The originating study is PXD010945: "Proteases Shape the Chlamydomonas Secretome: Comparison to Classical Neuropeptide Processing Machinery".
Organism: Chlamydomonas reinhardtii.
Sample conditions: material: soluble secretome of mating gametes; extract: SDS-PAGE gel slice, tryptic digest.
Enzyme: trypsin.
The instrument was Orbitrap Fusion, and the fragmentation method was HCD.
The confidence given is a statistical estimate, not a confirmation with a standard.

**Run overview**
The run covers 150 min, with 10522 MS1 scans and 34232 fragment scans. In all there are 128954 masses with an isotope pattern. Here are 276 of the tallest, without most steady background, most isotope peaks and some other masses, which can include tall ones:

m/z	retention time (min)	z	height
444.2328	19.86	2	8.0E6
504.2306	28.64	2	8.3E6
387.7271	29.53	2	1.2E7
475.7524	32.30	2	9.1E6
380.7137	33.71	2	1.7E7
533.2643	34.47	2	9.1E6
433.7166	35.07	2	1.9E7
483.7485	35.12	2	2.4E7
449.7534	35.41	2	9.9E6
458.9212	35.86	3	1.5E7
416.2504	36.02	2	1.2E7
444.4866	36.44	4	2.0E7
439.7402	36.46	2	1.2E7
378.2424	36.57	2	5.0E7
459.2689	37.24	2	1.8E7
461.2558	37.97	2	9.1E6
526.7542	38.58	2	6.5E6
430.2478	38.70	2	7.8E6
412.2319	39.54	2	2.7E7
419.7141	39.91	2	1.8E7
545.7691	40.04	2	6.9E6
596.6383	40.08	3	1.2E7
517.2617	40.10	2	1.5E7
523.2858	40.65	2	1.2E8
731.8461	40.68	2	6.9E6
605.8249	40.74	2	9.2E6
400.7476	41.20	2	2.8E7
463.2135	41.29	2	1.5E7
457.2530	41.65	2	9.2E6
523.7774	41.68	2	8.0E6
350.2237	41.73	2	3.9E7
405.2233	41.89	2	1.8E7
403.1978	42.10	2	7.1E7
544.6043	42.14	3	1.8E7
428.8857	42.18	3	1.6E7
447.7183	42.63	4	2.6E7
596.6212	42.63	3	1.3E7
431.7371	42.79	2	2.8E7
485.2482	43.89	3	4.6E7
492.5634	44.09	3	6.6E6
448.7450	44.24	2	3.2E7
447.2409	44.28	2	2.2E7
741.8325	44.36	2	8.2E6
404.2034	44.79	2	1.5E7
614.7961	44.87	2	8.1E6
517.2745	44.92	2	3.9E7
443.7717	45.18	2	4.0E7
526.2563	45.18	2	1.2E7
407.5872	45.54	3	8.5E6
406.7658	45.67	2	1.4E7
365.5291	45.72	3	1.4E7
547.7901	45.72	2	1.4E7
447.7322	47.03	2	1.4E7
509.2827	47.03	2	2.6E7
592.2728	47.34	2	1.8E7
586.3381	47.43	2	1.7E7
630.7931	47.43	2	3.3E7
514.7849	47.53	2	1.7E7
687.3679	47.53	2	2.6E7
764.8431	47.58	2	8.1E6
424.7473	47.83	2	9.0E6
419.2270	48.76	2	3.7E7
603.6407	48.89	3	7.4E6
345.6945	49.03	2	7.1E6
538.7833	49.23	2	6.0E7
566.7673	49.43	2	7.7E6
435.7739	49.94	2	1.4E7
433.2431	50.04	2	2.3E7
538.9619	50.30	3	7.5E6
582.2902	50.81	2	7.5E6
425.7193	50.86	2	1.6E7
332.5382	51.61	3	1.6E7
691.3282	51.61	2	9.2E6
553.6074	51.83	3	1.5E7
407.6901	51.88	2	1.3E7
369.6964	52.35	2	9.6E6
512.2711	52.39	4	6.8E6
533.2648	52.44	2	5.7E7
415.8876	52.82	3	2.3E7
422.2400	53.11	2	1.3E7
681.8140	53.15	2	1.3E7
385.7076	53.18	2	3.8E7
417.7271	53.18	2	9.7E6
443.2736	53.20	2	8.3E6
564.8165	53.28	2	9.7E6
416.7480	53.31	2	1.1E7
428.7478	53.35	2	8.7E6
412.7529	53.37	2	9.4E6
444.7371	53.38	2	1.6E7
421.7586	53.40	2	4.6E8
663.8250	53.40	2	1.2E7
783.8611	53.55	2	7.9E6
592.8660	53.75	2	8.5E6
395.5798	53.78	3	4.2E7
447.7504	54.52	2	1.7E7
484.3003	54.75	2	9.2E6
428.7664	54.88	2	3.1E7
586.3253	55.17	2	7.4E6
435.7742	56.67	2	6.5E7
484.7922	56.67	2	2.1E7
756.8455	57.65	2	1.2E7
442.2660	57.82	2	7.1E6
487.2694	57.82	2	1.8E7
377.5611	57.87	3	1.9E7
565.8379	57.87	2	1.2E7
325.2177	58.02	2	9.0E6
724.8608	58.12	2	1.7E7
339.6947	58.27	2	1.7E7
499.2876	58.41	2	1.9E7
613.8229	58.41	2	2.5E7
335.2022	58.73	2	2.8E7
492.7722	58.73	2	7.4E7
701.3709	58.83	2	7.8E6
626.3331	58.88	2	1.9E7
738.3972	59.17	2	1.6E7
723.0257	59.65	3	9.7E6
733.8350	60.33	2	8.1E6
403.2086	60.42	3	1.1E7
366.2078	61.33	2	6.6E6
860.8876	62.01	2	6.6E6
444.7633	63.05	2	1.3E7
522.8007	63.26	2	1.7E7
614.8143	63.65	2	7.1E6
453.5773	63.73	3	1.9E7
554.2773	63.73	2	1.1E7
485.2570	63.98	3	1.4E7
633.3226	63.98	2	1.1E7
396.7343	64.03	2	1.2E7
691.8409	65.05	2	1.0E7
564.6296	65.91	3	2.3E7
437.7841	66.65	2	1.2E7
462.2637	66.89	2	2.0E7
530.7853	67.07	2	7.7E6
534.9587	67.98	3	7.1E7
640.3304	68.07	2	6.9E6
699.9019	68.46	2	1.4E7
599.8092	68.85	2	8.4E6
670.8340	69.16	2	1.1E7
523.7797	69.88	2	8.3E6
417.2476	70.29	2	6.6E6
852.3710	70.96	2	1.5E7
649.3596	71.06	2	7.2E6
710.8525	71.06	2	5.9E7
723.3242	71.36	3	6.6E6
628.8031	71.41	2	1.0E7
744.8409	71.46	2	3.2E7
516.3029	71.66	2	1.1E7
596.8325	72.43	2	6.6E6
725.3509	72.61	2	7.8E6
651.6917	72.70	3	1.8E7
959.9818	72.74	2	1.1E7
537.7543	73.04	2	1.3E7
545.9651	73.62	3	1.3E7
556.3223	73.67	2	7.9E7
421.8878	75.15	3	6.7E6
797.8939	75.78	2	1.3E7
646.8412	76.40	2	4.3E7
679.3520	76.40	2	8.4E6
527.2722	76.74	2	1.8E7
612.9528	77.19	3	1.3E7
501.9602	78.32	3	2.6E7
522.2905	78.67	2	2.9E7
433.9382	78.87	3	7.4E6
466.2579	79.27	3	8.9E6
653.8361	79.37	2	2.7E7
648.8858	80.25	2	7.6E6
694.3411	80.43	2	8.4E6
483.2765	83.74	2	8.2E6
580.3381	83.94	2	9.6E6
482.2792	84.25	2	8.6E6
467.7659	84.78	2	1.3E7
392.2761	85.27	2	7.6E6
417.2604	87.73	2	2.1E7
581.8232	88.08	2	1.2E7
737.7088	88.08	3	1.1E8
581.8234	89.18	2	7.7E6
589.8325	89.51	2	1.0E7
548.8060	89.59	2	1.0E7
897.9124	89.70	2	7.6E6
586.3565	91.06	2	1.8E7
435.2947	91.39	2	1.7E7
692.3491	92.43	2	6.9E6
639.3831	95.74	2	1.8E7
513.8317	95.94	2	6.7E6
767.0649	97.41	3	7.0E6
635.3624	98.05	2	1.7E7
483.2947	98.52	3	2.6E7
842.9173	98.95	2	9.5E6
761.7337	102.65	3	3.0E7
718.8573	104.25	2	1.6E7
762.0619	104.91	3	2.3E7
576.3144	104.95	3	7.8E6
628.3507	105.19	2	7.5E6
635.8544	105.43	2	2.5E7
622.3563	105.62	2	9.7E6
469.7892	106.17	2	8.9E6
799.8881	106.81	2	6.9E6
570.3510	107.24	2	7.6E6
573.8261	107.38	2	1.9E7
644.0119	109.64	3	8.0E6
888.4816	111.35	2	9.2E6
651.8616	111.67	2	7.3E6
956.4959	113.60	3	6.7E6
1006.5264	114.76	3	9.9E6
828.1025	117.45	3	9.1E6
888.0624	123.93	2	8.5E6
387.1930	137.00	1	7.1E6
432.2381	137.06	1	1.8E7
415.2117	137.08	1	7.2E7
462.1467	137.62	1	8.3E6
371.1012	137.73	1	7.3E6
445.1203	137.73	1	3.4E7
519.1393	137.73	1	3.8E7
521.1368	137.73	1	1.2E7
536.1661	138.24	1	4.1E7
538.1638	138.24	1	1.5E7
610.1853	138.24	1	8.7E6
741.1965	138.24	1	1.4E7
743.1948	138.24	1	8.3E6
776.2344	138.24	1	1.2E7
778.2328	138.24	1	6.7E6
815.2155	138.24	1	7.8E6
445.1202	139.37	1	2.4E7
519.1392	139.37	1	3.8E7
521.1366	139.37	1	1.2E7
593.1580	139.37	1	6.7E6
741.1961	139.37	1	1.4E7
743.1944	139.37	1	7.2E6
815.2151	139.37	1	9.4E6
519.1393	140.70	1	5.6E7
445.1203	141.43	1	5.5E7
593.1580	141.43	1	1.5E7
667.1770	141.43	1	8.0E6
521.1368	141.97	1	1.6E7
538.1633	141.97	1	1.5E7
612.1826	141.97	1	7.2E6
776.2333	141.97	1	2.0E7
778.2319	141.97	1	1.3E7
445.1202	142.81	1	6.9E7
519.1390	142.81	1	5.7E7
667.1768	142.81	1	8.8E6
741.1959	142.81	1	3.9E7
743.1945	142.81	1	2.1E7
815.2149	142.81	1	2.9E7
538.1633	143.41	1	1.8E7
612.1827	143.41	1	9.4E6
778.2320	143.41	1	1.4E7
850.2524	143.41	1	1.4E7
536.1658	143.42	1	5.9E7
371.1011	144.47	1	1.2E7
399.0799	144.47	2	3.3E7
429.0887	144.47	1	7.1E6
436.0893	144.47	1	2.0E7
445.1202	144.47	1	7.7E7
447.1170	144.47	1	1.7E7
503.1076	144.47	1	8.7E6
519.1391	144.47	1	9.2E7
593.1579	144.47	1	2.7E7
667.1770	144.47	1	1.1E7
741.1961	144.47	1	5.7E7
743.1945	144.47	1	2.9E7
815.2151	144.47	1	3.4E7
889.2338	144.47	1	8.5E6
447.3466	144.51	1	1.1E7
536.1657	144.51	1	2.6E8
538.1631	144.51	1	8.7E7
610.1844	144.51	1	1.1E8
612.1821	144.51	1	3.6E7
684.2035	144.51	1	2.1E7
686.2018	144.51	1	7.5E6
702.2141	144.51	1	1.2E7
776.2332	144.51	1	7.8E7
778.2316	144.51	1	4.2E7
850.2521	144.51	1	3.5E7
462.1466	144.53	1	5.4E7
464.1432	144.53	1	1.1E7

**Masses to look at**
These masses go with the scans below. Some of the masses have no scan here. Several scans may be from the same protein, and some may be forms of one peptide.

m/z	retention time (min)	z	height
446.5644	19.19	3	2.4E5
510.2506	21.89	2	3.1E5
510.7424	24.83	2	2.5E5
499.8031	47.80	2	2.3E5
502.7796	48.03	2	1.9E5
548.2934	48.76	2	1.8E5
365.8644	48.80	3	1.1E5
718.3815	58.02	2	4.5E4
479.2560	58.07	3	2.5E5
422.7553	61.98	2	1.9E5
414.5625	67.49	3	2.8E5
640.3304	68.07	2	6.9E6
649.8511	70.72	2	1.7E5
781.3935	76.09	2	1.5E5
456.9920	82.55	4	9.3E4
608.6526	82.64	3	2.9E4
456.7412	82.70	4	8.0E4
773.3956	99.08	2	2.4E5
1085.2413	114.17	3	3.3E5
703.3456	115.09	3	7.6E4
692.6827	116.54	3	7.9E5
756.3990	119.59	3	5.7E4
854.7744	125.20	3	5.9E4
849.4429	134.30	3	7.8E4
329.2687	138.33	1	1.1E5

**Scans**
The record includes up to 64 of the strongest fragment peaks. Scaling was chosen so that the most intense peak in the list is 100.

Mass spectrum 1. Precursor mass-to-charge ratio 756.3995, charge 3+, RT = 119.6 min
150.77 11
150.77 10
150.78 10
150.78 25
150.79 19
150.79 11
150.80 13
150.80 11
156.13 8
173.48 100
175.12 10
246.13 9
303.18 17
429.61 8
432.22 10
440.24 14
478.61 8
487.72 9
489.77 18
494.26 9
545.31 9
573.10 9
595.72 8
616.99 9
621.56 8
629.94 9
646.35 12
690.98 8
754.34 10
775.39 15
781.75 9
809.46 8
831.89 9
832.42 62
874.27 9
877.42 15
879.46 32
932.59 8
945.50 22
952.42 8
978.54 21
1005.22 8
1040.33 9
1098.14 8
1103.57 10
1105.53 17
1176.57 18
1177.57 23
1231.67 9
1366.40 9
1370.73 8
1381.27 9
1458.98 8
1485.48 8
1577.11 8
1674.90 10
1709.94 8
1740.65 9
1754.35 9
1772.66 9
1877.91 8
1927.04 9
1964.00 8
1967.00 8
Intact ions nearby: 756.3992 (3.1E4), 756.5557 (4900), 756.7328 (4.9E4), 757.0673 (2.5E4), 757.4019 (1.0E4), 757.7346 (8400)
Annotated peaks:
175.12 → y1
303.18 → y2
432.22 → y3
440.24 → b10++
489.77 → b11++
545.31 → y4
646.35 → y5
775.39 → y6
832.42 → y7
879.46 → b10
945.50 → y8
978.54 → b11
1105.53 → y9
1176.57 → y10
1177.57 → y10 iso1
Putative IDs:
#1 TSHALAAGLGVIAC[Carbamidomethyl]IGETLEQR, probability 99%
From: Chloroplast triosephosphate isomerase (TIM, Q5S7Y5)

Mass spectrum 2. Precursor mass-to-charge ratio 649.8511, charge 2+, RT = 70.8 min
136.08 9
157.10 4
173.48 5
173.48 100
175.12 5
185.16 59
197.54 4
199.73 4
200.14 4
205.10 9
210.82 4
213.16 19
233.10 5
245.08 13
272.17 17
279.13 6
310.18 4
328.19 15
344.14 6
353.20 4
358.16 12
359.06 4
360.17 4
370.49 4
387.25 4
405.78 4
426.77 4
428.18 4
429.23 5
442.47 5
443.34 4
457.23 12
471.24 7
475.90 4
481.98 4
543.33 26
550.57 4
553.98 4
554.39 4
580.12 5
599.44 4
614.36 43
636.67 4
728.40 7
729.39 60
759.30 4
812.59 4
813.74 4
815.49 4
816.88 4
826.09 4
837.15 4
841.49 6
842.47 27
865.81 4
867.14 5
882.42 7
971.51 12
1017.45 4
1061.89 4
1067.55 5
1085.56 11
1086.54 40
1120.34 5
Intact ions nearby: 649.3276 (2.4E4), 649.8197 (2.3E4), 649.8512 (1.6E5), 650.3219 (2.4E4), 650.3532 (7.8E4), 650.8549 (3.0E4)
Annotated peaks:
175.12 → y1
185.16 → a2
213.16 → b2
245.08 → DE internal
272.17 → y2
310.18 → b3-H2O
328.19 → b3
344.14 → VDE internal
358.16 → DEL internal
429.23 → a4
457.23 → b4
543.33 → y5
614.36 → y6
729.39 → y7
842.47 → y8
971.51 → y9
1086.54 → y10
Putative IDs:
#1 LVDELN[Deamidated]AGTIPR, probability 99%
From: Chloroplast triosephosphate isomerase (TIM, Q5S7Y5)

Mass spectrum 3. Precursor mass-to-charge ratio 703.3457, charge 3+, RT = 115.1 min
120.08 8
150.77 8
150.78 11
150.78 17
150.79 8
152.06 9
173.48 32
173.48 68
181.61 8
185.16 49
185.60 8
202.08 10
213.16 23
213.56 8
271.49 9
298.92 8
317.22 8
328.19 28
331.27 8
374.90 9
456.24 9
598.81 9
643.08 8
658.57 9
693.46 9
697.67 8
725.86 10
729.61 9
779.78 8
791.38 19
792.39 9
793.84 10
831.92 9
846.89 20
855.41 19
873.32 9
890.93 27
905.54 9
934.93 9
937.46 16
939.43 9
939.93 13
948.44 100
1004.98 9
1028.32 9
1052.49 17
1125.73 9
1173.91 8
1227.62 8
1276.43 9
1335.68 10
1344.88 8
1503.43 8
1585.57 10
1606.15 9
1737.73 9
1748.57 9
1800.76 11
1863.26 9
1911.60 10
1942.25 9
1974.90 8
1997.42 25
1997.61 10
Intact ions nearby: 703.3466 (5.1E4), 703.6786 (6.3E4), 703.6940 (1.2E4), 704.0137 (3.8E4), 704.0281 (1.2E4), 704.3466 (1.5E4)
Annotated peaks:
185.16 → a2
213.16 → b2
328.19 → b3
697.67 → parent-NH3+++
725.86 → y12++
791.38 → y13++
846.89 → y14-NH3++
855.41 → y14++
890.93 → y15++
937.46 → y7
939.43 → y16-H2O++
939.93 → y16-NH3++
948.44 → y16++
1004.98 → y17++
1052.49 → y8
1335.68 → y11
Putative IDs:
#1 VLDAQMDALVDEVKDW[Dioxidation]TK, probability 85%
From: Chloroplast triosephosphate isomerase (TIM, Q5S7Y5)

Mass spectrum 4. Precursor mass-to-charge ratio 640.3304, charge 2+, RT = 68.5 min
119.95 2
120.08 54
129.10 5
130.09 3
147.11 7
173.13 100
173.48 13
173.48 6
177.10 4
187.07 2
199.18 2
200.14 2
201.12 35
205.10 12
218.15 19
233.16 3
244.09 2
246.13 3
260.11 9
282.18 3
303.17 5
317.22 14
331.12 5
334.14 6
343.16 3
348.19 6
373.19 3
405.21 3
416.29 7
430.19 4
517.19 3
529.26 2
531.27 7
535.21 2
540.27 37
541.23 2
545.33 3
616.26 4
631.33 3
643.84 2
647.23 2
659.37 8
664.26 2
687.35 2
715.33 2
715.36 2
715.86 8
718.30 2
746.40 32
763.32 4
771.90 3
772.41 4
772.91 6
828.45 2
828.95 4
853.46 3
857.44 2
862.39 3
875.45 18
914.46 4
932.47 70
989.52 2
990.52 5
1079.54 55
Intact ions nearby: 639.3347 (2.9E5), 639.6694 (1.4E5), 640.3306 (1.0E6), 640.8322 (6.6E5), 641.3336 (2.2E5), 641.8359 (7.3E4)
Annotated peaks:
120.08 → F immonium
129.10 → y1-H2O
130.09 → y1-NH3
147.11 → y1
173.13 → a2
177.10 → FG-CO internal
187.07 → GE internal
200.14 → y2-H2O
201.12 → b2
205.10 → FG internal
218.15 → y2
244.09 → NE internal
317.22 → y3
331.12 → ESN internal
334.14 → FGE internal
343.16 → NEV internal
348.19 → b3
405.21 → b4
416.29 → y4
430.19 → SNEV internal
531.27 → y10-H2O++
540.27 → y10++
545.33 → y5
631.33 → parent-H2O++
659.37 → y6
718.30 → b7-NH3
746.40 → y7
857.44 → y8-H2O
875.45 → y8
914.46 → y9-H2O
932.47 → y9
1079.54 → y10
Putative IDs:
#1 SLFGESNEVVAK, probability 99%
From: Chloroplast triosephosphate isomerase (TIM, Q5S7Y5)

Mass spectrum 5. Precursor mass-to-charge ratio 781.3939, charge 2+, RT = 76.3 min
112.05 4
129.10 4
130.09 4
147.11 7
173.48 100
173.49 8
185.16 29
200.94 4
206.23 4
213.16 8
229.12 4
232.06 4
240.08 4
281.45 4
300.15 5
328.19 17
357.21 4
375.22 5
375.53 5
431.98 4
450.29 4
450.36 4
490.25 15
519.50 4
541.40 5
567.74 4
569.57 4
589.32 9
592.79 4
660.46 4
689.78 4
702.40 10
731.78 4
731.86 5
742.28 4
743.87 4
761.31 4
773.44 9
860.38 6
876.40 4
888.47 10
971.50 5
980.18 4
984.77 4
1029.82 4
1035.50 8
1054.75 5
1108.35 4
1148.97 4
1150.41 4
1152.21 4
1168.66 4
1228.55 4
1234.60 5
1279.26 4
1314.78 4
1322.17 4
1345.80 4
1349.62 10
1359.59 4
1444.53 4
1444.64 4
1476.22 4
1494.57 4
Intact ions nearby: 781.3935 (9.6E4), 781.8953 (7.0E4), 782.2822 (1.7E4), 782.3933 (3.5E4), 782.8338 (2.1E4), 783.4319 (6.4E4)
Compared with scan 3, the neutral mass is about 546.24 Da lighter. Recurring here: scan 3's b2 and b3. Shifted by that mass, divided by the ion's charge: that scan's y17++ to 731.86 (y13++ here).
Annotated peaks:
129.10 → y1-H2O
130.09 → y1-NH3
147.11 → y1
185.16 → a2
213.16 → b2
300.15 → LDA internal
328.19 → b3
357.21 → y3-H2O
375.22 → y3
490.25 → y4
589.32 → y5
702.40 → y6
731.86 → y13++
773.44 → y7
860.38 → b8
888.47 → y8
971.50 → y9-CH4SO
1035.50 → y9
1234.60 → y11
1349.62 → y12
Putative IDs:
#1 VLDAQM[Oxidation]DALVDEVK, probability 99%
From: Chloroplast triosephosphate isomerase (TIM, Q5S7Y5)

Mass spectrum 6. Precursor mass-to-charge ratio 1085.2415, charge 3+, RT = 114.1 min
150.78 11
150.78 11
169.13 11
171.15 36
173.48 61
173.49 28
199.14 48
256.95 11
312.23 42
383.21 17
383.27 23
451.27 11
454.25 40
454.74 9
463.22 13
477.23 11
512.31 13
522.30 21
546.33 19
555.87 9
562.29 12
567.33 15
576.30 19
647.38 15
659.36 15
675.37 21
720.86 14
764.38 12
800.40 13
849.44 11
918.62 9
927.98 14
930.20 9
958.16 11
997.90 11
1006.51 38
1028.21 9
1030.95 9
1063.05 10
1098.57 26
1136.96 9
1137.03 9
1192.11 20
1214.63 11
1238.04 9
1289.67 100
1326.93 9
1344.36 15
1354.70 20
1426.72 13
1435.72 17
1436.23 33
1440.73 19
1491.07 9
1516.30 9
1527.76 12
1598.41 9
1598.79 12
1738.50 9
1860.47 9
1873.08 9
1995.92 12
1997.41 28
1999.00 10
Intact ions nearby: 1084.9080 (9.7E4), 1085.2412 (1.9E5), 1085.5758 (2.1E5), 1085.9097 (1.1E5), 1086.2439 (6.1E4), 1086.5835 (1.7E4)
Annotated peaks:
171.15 → a2
199.14 → b2
312.23 → b3
383.21 → PVW internal
383.27 → b4
451.27 → y3
454.25 → PVWA internal
477.23 → LAYE internal
522.30 → y4
546.33 → b5
567.33 → PVWAI internal
647.38 → a6
659.36 → y5
675.37 → b6
720.86 → y12++
764.38 → y13++
849.44 → y15++
1006.51 → y19++
1063.05 → y20++
1098.57 → y21++
1214.63 → y10
1289.67 → y24++
1426.72 → y26-H2O++
1435.72 → y26++
1436.23 → y26++ iso1
1440.73 → y12
1527.76 → y13
1598.79 → y14
Putative IDs:
#1 VVLAYEPVWAIGTGVVASPEQAQEVHAYLR isolated at M+1, probability 99%
From: Chloroplast triosephosphate isomerase (TIM, Q5S7Y5)

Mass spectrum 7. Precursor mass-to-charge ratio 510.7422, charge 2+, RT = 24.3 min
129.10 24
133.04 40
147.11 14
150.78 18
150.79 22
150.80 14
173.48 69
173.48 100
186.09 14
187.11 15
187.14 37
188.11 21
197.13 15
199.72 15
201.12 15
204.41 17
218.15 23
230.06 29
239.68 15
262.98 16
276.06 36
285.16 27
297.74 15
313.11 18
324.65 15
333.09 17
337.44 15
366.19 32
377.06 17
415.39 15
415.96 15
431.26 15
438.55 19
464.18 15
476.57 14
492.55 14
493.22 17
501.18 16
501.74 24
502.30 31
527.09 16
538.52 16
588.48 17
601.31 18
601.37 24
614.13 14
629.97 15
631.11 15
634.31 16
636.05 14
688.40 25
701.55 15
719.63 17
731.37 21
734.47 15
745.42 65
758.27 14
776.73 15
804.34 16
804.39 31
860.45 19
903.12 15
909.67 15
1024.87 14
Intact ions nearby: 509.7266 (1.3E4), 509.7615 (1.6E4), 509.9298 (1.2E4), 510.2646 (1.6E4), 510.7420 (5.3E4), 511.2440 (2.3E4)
Annotated peaks:
129.10 → y1-H2O
133.04 → a1
147.11 → y1
201.12 → y2-NH3
218.15 → y2
276.06 → b2
285.16 → VAN internal
333.09 → b3
431.26 → y4
501.18 → b5-H2O
501.74 → parent-H2O++
502.30 → y5
601.37 → y6
688.40 → y7
745.42 → y8
860.45 → y9
Putative IDs:
#1 C[Carbamidomethyl]N[Deamidated]GSVANVAK, probability 99%
From: Chloroplast triosephosphate isomerase (TIM, Q5S7Y5)

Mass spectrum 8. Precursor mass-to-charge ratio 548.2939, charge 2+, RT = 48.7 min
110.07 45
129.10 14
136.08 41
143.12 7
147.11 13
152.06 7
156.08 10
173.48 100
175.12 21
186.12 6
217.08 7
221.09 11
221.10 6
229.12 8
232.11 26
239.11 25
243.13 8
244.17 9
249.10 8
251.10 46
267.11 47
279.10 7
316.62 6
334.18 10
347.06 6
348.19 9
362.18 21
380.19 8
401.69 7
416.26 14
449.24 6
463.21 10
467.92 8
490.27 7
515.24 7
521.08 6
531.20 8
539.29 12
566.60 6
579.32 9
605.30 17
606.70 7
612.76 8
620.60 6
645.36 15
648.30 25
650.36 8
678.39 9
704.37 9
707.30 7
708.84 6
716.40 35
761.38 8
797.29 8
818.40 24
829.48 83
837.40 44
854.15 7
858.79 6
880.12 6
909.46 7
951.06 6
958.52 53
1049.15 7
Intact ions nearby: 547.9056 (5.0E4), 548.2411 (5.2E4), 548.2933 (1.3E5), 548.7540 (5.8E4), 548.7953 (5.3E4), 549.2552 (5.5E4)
Annotated peaks:
110.07 → H immonium
175.12 → y1
239.11 → a2
249.10 → b2-H2O
267.11 → b2
362.18 → b3-H2O
380.19 → b3
539.29 → parent-H2O++
645.36 → y5
716.40 → y6
829.48 → y7
958.52 → y8
Putative IDs:
#1 HELAEEVIR, probability 99%
From: Pyrroline-5-carboxylate reductase catalytic N-terminal domain-containing protein (CHLRE_14g631600v5, A8IUR7)
Another precursor seems to contribute: DYNVDM[Oxidation]VPK, 2+, precursor 548.75. Ions: y1 147.11, y2 244.17, b2 279.10, y4 490.27, y5 605.30, y6 704.37, y7 818.40

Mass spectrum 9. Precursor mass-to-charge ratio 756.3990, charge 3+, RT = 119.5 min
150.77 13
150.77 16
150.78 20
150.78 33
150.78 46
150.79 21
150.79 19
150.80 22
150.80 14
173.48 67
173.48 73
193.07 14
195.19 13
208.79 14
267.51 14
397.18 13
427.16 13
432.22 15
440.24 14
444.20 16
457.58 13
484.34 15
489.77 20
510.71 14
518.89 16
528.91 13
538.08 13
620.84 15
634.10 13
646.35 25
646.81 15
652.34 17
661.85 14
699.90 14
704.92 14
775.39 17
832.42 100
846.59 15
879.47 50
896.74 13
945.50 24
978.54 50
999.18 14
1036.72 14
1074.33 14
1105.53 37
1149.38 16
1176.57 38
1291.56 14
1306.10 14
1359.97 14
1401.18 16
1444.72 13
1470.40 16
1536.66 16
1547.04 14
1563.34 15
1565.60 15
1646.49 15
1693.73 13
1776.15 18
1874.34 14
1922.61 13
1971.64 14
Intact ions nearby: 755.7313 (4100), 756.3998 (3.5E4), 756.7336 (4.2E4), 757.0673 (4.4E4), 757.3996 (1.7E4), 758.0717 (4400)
The same precursor as scan 1 and at about the same time. The peaks in common include scan 1's b11++, y3, y5, y6, y7, y8, y9 and y10.
Annotated peaks:
397.18 → b4
432.22 → y3
440.24 → b10++
489.77 → b11++
646.35 → y5
652.34 → b7
661.85 → b14++
775.39 → y6
832.42 → y7
879.47 → b10
945.50 → y8
978.54 → b11
1105.53 → y9
1176.57 → y10
Putative IDs:
#1 TSHALAAGLGVIAC[Carbamidomethyl]IGETLEQR, probability 99%
From: Chloroplast triosephosphate isomerase (TIM, Q5S7Y5)

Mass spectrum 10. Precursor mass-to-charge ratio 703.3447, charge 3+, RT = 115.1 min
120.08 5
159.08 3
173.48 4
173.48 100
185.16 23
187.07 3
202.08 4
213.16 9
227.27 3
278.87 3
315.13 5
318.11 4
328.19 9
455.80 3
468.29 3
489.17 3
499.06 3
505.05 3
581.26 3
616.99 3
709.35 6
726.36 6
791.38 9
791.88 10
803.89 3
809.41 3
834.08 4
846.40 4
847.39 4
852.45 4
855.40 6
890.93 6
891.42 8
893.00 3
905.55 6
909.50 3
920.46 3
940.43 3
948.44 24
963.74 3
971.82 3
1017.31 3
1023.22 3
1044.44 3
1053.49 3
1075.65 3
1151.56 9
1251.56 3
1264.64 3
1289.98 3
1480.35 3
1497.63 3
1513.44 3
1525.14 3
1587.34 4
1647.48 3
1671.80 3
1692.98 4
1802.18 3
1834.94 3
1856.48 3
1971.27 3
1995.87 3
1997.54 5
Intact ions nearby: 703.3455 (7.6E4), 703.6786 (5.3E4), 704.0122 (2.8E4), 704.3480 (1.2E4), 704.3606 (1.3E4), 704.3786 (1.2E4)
Annotated peaks:
185.16 → a2
213.16 → b2
315.13 → DAQ internal
318.11 → MDA internal
328.19 → b3
581.26 → y4
709.35 → y5
791.38 → y13++
791.88 → y13++ iso1
846.40 → y14-H2O++
855.40 → y14++
890.93 → y15++
891.42 → y15++ iso1
948.44 → y16++
1151.56 → y9
1264.64 → y10
Putative IDs:
#1 VLDAQMDALVDEVKDW[Dioxidation]TK, probability 40%
From: Chloroplast triosephosphate isomerase (TIM, Q5S7Y5), if the peptide is right

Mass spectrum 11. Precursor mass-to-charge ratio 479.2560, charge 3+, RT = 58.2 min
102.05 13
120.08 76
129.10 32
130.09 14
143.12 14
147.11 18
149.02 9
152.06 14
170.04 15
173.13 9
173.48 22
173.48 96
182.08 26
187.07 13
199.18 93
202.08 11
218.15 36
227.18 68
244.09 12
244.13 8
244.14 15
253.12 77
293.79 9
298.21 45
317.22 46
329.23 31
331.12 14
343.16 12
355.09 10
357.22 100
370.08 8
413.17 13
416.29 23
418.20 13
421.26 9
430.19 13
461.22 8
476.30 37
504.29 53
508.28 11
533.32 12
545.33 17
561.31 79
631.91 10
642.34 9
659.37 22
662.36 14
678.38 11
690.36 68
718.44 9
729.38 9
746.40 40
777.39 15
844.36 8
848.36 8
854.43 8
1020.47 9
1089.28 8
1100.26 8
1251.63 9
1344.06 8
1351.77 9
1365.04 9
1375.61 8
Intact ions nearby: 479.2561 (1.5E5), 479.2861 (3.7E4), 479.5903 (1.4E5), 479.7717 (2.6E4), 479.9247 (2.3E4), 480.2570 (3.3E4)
Against scan 4, this peptide measures about 156.10 Da heavier. Recurring here: that scan's y1, y2, y3, y4, y5, y6 and y7. Shifted by that mass: that scan's b2 to 357.22 (b3 here), b3 to 504.29 (b4 here), b4 to 561.31 (b5 here).
Annotated peaks:
102.05 → E immonium
120.08 → F immonium
129.10 → y1-H2O
130.09 → y1-NH3
147.11 → y1
187.07 → GE internal
202.08 → SN internal
218.15 → y2
244.09 → NE internal
244.14 → b2
317.22 → y3
329.23 → a3
331.12 → ESN internal
343.16 → NEV internal
357.22 → b3
416.29 → y4
430.19 → SNEV internal
476.30 → a4
504.29 → b4
533.32 → a5
545.33 → y5
561.31 → b5
642.34 → y6-NH3
659.37 → y6
662.36 → a6
690.36 → b6
729.38 → y7-NH3
746.40 → y7
777.39 → b7
1020.47 → b9
Putative IDs:
#1 RSLFGESNEVVAK, probability 99%
From: Chloroplast triosephosphate isomerase (TIM, Q5S7Y5)

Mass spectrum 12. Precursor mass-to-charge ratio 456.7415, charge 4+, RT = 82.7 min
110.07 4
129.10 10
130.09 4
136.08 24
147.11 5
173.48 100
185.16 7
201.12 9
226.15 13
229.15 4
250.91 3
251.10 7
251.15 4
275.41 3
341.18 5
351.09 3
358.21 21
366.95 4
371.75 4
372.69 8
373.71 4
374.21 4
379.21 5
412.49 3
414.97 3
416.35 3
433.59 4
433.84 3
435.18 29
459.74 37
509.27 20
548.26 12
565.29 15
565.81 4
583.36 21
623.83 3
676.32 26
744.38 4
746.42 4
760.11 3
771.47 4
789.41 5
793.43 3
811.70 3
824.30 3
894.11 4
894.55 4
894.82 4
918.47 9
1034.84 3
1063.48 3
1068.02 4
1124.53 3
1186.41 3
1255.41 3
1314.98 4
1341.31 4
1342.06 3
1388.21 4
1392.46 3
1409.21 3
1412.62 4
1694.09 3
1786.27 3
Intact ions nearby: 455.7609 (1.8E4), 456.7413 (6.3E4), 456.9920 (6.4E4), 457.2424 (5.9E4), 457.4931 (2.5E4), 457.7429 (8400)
Annotated peaks:
110.07 → H immonium
129.10 → y1-H2O
130.09 → y1-NH3
136.08 → Y immonium
147.11 → y1
226.15 → PK internal
251.15 → HL internal
341.18 → y3-NH3
358.21 → y3
373.71 → y6++
379.21 → HLQ internal
435.18 → b3-H2O
459.74 → y8++
509.27 → y9++
548.26 → b4-H2O
565.29 → WHLQ internal
565.81 → y10++
583.36 → y5
676.32 → b5-H2O
746.42 → y6
789.41 → b6-H2O
918.47 → y8
Putative IDs:
#1 EWHLQLVGDYPKPNK, probability 99%
From: Pyrroline-5-carboxylate reductase catalytic N-terminal domain-containing protein (CHLRE_14g631600v5, A8IUR7)

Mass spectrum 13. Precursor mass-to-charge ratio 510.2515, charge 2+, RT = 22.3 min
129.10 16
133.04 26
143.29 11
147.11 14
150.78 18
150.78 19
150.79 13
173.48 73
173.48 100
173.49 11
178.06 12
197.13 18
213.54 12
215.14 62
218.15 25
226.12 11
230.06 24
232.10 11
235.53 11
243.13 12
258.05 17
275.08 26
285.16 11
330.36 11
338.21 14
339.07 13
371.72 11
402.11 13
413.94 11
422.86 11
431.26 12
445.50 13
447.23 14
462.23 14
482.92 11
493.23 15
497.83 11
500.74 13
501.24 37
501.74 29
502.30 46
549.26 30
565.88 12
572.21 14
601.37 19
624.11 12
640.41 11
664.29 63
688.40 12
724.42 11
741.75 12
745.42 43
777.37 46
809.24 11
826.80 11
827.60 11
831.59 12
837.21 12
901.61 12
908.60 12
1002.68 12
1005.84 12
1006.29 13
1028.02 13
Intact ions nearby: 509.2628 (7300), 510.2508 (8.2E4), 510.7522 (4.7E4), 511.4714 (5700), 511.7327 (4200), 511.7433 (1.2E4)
Against scan 7, this peptide measures about 0.98 Da lighter. Recurring here: that scan's y1, y2, y4, y5, y6, y7 and y8. Moved by the same mass: that scan's b2 to 275.08.
Annotated peaks:
129.10 → y1-H2O
133.04 → a1
147.11 → y1
218.15 → y2
258.05 → b2-NH3
275.08 → b2
285.16 → VAN internal
402.11 → b4-NH3
431.26 → y4
501.24 → parent-H2O++
501.74 → parent-NH3++
502.30 → y5
572.21 → b6-NH3
601.37 → y6
688.40 → y7
745.42 → y8
Putative IDs:
#1 C[Carbamidomethyl]NGSVANVAK, probability 99%
From: Chloroplast triosephosphate isomerase (TIM, Q5S7Y5)

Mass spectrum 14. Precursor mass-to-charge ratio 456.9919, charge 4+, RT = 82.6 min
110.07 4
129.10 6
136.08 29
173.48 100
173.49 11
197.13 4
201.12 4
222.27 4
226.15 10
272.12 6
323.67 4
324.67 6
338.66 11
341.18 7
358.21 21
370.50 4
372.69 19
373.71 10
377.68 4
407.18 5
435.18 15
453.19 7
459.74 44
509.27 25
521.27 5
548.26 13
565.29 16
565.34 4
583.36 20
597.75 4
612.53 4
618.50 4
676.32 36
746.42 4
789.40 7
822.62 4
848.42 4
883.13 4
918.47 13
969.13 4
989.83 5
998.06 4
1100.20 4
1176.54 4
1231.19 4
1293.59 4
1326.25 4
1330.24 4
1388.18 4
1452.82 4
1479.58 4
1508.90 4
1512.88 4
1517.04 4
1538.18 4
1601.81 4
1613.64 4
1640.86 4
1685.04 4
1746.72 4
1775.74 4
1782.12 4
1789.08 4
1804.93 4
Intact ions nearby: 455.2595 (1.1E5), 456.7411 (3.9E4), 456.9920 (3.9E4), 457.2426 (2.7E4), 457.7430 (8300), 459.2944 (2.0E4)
Annotated peaks:
110.07 → H immonium
129.10 → y1-H2O
136.08 → Y immonium
226.15 → PK internal
272.12 → VGD internal
338.66 → b5-H2O++
341.18 → y3-NH3
358.21 → y3
373.71 → y6++
435.18 → b3-H2O
453.19 → b3
459.74 → y8++
509.27 → y9++
548.26 → b4-H2O
565.29 → WHLQ internal
583.36 → y5
676.32 → b5-H2O
746.42 → y6
789.40 → b6-H2O
918.47 → y8
Putative IDs:
#1 EWHLQLVGDYPKPNK isolated at M+1, probability 90%
From: Pyrroline-5-carboxylate reductase catalytic N-terminal domain-containing protein (CHLRE_14g631600v5, A8IUR7)

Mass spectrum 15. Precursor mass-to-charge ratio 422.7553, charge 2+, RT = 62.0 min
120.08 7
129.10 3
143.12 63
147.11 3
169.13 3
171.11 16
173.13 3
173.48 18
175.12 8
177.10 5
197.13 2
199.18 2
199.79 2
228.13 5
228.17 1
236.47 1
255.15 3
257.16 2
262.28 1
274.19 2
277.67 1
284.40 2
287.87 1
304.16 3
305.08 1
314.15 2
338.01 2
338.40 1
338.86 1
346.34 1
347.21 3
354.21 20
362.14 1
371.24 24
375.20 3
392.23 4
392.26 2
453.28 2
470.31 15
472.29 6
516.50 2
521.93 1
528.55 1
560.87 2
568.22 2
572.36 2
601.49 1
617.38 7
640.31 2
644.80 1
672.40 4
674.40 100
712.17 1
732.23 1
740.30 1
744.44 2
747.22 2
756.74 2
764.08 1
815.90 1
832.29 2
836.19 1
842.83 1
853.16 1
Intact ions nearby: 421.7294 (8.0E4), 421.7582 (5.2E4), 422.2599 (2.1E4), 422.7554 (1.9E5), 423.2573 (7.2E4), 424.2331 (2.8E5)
Annotated peaks:
120.08 → F immonium
143.12 → a2
169.13 → VP-CO internal
171.11 → b2
175.12 → y1
197.13 → VP internal
228.13 → b3
257.16 → y2-NH3
274.19 → y2
304.16 → VGF internal
347.21 → a4
354.21 → y3-NH3
371.24 → y3
375.20 → b4
453.28 → y4-NH3
470.31 → y4
617.38 → y5
674.40 → y6
Putative IDs:
#1 AVGFVPVR, probability 99%
From: Pyrroline-5-carboxylate reductase catalytic N-terminal domain-containing protein (CHLRE_14g631600v5, A8IUR7)

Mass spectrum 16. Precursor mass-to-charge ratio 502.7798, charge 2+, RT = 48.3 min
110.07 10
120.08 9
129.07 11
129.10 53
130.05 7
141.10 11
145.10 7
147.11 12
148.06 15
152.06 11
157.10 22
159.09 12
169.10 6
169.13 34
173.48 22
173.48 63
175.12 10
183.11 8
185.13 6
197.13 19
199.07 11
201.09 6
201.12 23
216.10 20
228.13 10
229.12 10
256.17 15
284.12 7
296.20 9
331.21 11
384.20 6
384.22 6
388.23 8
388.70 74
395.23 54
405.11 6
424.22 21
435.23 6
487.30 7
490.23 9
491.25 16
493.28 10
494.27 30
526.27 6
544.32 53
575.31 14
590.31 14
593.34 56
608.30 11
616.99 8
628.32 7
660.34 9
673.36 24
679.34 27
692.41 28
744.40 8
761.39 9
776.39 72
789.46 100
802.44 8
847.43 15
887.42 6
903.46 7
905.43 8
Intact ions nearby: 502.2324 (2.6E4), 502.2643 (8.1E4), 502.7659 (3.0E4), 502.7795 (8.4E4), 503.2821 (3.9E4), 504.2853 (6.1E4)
Annotated peaks:
175.12 → y1
199.07 → b2-NH3
216.10 → b2
296.20 → PVV internal
331.21 → y3
395.23 → y7++
493.28 → b5-H2O
494.27 → y4
593.34 → y5
692.41 → y6
789.46 → y7
Putative IDs:
#1 TNPVVYGVR, probability 99%
From: Pyrroline-5-carboxylate reductase catalytic N-terminal domain-containing protein (CHLRE_14g631600v5, A8IUR7)
Another precursor seems to contribute: GVAPADAAGFK, 2+, precursor 502.26. Ions: y1 147.11, b2 157.10, b3 228.13, y6 608.30, y7 679.34, y8 776.39, y9 847.43

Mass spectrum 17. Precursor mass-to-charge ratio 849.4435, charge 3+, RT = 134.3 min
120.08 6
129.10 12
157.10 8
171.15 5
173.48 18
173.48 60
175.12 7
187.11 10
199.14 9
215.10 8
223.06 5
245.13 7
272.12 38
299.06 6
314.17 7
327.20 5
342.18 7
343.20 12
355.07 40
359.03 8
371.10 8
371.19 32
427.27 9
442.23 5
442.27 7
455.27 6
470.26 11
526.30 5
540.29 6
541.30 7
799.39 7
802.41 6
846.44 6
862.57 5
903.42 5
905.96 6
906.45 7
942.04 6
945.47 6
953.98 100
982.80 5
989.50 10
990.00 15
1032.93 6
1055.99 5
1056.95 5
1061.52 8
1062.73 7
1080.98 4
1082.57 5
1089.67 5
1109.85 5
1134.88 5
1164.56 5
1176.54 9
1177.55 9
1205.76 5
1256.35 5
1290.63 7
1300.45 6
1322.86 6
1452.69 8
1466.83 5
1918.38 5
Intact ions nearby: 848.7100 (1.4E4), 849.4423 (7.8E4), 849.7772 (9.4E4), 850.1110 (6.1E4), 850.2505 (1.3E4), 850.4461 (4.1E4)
Annotated peaks:
120.08 → F immonium
129.10 → a2
157.10 → b2
175.12 → y1
272.12 → b3
314.17 → VDV internal
342.18 → PPF internal
343.20 → a4
371.19 → b4
442.27 → a5
455.27 → PPFI internal
470.26 → b5
540.29 → y4
799.39 → y6
945.47 → y15-NH3++
953.98 → y15++
989.50 → y16++
990.00 → y16++ iso1
1061.52 → y8
1176.54 → y9
1177.55 → y9 iso1
1452.69 → y11
Putative IDs:
#1 GVDVVVAPPFIYIDYVMQHLDR, probability 99%
From: Chloroplast triosephosphate isomerase (TIM, Q5S7Y5)

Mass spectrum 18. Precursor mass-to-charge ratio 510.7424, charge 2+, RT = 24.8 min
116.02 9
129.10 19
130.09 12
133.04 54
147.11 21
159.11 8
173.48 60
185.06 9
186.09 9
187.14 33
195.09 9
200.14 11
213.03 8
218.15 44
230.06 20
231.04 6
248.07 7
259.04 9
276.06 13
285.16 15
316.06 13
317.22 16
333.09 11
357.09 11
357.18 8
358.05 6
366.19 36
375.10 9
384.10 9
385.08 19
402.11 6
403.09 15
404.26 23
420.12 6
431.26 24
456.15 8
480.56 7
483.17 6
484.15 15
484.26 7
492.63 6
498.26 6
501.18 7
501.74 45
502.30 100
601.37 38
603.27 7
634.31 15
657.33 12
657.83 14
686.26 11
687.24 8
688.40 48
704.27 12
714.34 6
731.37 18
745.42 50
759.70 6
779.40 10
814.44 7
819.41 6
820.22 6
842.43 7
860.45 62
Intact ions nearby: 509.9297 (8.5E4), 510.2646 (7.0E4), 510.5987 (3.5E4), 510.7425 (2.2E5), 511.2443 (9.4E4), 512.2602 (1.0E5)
The same precursor as scan 7. Shared peaks include that scan's y1, y2, y4, y5, y6, y7, y8 and y9.
Annotated peaks:
129.10 → y1-H2O
130.09 → y1-NH3
133.04 → a1
147.11 → y1
186.09 → AN internal
200.14 → y2-H2O
218.15 → y2
248.07 → a2
259.04 → b2-NH3
276.06 → b2
285.16 → VAN internal
316.06 → b3-NH3
317.22 → y3
333.09 → b3
402.11 → b4-H2O
403.09 → b4-NH3
420.12 → b4
431.26 → y4
501.18 → b5-H2O
501.74 → parent-H2O++
502.30 → y5
601.37 → y6
686.26 → b7-H2O
687.24 → b7-NH3
688.40 → y7
704.27 → b7
745.42 → y8
842.43 → y9-H2O
860.45 → y9
Putative IDs:
#1 C[Carbamidomethyl]N[Deamidated]GSVANVAK, probability 99%
From: Chloroplast triosephosphate isomerase (TIM, Q5S7Y5)

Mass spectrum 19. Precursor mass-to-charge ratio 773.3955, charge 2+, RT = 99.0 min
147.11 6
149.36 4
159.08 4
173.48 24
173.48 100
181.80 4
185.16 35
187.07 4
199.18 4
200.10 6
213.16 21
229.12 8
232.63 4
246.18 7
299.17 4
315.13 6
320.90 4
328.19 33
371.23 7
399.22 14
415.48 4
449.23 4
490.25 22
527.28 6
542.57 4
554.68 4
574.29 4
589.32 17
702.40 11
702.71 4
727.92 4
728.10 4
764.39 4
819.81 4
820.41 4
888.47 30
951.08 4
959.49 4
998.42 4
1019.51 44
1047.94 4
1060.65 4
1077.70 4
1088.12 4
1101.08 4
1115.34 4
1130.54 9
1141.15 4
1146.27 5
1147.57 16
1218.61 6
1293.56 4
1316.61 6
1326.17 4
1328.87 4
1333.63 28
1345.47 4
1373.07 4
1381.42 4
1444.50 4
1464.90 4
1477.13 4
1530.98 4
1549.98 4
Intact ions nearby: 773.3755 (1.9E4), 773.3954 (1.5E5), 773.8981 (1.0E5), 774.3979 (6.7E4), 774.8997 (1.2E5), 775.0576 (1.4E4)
Relative to scan 5, this peptide measures about 16.00 Da lighter. The peaks in common include scan 5's b2, b3, y1, y4, y5, y6 and y8. Shifted by that mass: scan 5's y9 to 1019.51, y11 to 1218.61, y12 to 1333.63.
Annotated peaks:
147.11 → y1
159.08 → DA-CO internal
185.16 → a2
187.07 → DA internal
200.10 → AQ internal
213.16 → b2
229.12 → LD internal
246.18 → y2
315.13 → DAQ internal
328.19 → b3
371.23 → a4
399.22 → b4
490.25 → y4
527.28 → b5
574.29 → y10++
589.32 → y5
702.40 → y6
764.39 → parent-H2O++
888.47 → y8
1019.51 → y9
1130.54 → y10-NH3
1147.57 → y10
1218.61 → y11
1316.61 → y12-NH3
1333.63 → y12
Putative IDs:
#1 VLDAQMDALVDEVK, probability 99%
From: Chloroplast triosephosphate isomerase (TIM, Q5S7Y5)

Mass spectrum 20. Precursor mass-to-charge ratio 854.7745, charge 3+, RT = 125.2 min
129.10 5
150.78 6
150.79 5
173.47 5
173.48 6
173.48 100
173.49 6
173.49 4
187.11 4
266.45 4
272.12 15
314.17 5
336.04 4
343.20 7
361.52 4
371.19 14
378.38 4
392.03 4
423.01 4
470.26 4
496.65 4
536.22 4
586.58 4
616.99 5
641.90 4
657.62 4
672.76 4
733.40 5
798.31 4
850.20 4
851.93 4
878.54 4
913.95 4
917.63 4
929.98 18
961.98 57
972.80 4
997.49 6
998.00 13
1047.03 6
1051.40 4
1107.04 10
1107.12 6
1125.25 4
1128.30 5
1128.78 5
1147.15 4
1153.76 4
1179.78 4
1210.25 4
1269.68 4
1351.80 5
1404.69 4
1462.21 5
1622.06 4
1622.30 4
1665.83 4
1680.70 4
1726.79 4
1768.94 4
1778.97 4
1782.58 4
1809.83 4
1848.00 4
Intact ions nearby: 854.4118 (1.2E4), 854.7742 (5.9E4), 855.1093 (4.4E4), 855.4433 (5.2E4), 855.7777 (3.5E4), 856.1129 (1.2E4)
Relative to scan 17, the neutral mass is about 15.99 Da heavier. Recurring here: that scan's b3, b4 and b5. Shifted by that mass, divided by the ion's charge: that scan's y15++ to 961.98, y16++ to 997.49.
Annotated peaks:
129.10 → a2
272.12 → b3
314.17 → VDV internal
343.20 → a4
371.19 → b4
470.26 → b5
929.98 → y15-CH4SO++
961.98 → y15++
997.49 → y16++
998.00 → y16++ iso1
1047.03 → y17++
1404.69 → y11-CH4SO
Putative IDs:
#1 GVDVVVAPPFIYIDYVM[Oxidation]QHLDR, probability 60%
From: Chloroplast triosephosphate isomerase (TIM, Q5S7Y5), if the peptide is right

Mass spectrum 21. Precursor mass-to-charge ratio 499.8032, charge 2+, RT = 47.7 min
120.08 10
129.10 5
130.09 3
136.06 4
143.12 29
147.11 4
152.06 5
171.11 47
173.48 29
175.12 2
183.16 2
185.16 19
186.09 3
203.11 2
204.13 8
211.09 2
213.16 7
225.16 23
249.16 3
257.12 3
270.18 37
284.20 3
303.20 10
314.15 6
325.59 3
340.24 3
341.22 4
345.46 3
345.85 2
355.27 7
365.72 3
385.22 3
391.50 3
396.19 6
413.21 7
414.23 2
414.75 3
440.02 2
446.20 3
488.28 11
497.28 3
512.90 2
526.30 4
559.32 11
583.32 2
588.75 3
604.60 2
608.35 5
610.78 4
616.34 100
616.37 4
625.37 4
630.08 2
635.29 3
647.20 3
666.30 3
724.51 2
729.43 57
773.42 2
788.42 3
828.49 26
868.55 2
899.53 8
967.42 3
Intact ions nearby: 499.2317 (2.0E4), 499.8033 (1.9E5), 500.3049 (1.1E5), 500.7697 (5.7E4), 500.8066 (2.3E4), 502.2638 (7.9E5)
Annotated peaks:
129.10 → y1-H2O
130.09 → y1-NH3
143.12 → a2
147.11 → y1
171.11 → b2
185.16 → VI-CO internal
186.09 → GQ internal
204.13 → y2
213.16 → VI internal
257.12 → AGQ internal
270.18 → b3
284.20 → AVI internal
303.20 → y3
314.15 → GAGQ internal
341.22 → AVIG internal
414.23 → y4-NH3
414.75 → y9++
488.28 → y5
559.32 → y6
616.34 → y7
729.43 → y8
828.49 → y9
899.53 → y10
Putative IDs:
#1 VAVIGAGQVGK, probability 99%
From: Pyrroline-5-carboxylate reductase catalytic N-terminal domain-containing protein (CHLRE_14g631600v5, A8IUR7)

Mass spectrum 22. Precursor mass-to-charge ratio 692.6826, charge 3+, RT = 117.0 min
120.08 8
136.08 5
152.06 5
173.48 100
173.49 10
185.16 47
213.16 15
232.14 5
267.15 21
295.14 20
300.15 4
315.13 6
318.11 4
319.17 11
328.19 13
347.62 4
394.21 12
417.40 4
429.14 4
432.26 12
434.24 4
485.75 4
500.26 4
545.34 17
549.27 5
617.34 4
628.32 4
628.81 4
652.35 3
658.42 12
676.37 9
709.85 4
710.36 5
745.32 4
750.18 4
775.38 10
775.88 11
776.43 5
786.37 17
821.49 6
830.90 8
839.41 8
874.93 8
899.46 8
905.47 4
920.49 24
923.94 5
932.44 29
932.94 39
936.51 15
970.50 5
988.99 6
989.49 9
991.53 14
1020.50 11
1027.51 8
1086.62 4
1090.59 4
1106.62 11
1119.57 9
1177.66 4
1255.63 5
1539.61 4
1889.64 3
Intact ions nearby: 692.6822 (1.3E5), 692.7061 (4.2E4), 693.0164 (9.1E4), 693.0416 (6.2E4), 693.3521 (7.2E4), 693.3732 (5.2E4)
Against scan 3, this peptide measures about 31.99 Da lighter. The peaks in common include scan 3's b2 and b3. Moved by the same mass, divided by the ion's charge: that scan's y7 to 905.47, y8 to 1020.50, y13++ to 775.38, y14++ to 839.41, y15++ to 874.93.
Annotated peaks:
185.16 → a2
213.16 → b2
300.15 → LDA internal
315.13 → DAQ internal
318.11 → MDA internal
328.19 → b3
434.24 → y3
549.27 → y4
652.35 → y11++
775.38 → y13++
775.88 → y13++ iso1
776.43 → y6
830.90 → y14-NH3++
839.41 → y14++
874.93 → y15++
905.47 → y7
923.94 → y16-NH3++
932.44 → y16++
932.94 → y16++ iso1
988.99 → y17++
989.49 → y17++ iso1
1020.50 → y8
1119.57 → y9
Putative IDs:
#1 VLDAQMDALVDEVKDWTK, probability 99%
From: Chloroplast triosephosphate isomerase (TIM, Q5S7Y5)

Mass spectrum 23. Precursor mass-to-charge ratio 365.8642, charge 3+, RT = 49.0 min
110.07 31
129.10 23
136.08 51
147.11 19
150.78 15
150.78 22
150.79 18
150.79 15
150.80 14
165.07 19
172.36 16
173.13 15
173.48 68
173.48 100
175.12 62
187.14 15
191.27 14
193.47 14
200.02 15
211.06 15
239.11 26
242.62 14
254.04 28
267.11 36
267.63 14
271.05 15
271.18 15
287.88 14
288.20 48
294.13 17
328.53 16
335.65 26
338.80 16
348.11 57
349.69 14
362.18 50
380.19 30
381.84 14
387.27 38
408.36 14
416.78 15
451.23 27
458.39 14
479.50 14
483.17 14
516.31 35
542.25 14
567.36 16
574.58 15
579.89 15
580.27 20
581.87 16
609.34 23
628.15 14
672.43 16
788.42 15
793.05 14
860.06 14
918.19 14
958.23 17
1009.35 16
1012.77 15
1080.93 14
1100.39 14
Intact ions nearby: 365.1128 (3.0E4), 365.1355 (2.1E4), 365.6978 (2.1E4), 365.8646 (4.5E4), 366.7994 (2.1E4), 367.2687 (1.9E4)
Same neutral mass as scan 8, in a different charge state and at about the same time. The peaks in common include scan 8's b2, b3 and y1.
Annotated peaks:
110.07 → H immonium
175.12 → y1
239.11 → a2
267.11 → b2
271.18 → y2-NH3
288.20 → y2
362.18 → b3-H2O
380.19 → b3
387.27 → y3
451.23 → b4
516.31 → y4
580.27 → b5
Putative IDs:
#1 HELAEEVIR, probability 99%
From: Pyrroline-5-carboxylate reductase catalytic N-terminal domain-containing protein (CHLRE_14g631600v5, A8IUR7)

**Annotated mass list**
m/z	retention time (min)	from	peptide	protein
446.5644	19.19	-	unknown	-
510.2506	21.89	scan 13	C[Carbamidomethyl]NGSVANVAK	TIM
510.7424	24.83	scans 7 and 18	C[Carbamidomethyl]N[Deamidated]GSVANVAK	TIM
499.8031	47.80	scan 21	VAVIGAGQVGK	Pyrroline-5-carboxylate reductase catalytic N-terminal domain-containing protein (A8IUR7)
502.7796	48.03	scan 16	TNPVVYGVR	Pyrroline-5-carboxylate reductase catalytic N-terminal domain-containing protein (A8IUR7)
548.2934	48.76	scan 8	HELAEEVIR	Pyrroline-5-carboxylate reductase catalytic N-terminal domain-containing protein (A8IUR7)
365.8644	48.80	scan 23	HELAEEVIR	Pyrroline-5-carboxylate reductase catalytic N-terminal domain-containing protein (A8IUR7)
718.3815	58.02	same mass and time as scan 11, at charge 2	RSLFGESNEVVAK	TIM
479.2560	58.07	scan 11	RSLFGESNEVVAK	TIM
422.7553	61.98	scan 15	AVGFVPVR	Pyrroline-5-carboxylate reductase catalytic N-terminal domain-containing protein (A8IUR7)
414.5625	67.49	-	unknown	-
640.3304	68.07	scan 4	SLFGESNEVVAK	TIM
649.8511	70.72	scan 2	LVDELN[Deamidated]AGTIPR	TIM
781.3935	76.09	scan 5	VLDAQM[Oxidation]DALVDEVK	TIM
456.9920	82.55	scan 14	EWHLQLVGDYPKPNK isolated at M+1	Pyrroline-5-carboxylate reductase catalytic N-terminal domain-containing protein (A8IUR7)
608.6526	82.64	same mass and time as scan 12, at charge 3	EWHLQLVGDYPKPNK	Pyrroline-5-carboxylate reductase catalytic N-terminal domain-containing protein (A8IUR7)
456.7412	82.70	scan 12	EWHLQLVGDYPKPNK	Pyrroline-5-carboxylate reductase catalytic N-terminal domain-containing protein (A8IUR7)
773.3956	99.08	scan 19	VLDAQMDALVDEVK	TIM
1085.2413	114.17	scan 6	VVLAYEPVWAIGTGVVASPEQAQEVHAYLR isolated at M+1	TIM
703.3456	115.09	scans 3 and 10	VLDAQMDALVDEVKDW[Dioxidation]TK	TIM
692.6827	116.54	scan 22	VLDAQMDALVDEVKDWTK	TIM
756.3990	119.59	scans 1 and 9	TSHALAAGLGVIAC[Carbamidomethyl]IGETLEQR	TIM
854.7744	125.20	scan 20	GVDVVVAPPFIYIDYVM[Oxidation]QHLDR (uncertain)	TIM, if the peptide is right
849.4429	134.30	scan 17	GVDVVVAPPFIYIDYVMQHLDR	TIM
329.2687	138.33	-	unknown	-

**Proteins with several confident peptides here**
- Scans 1, 2, 3, 4, 5, 6, 7, 9, 11, 13, 17, 18, 19 and 22: 9 peptides of Chloroplast triosephosphate isomerase (TIM, Q5S7Y5). These scans cover residues 41-84, 127-139, 141-162 and 170-217 of its 282 residues. Scans 10 and 20 may belong here too.
- Scans 8, 12, 14, 15, 16, 21 and 23: 5 peptides of Pyrroline-5-carboxylate reductase catalytic N-terminal domain-containing protein (CHLRE_14g631600v5, A8IUR7). These scans cover residues 5-15, 24-32, 163-179 and 215-229 of its 229 residues.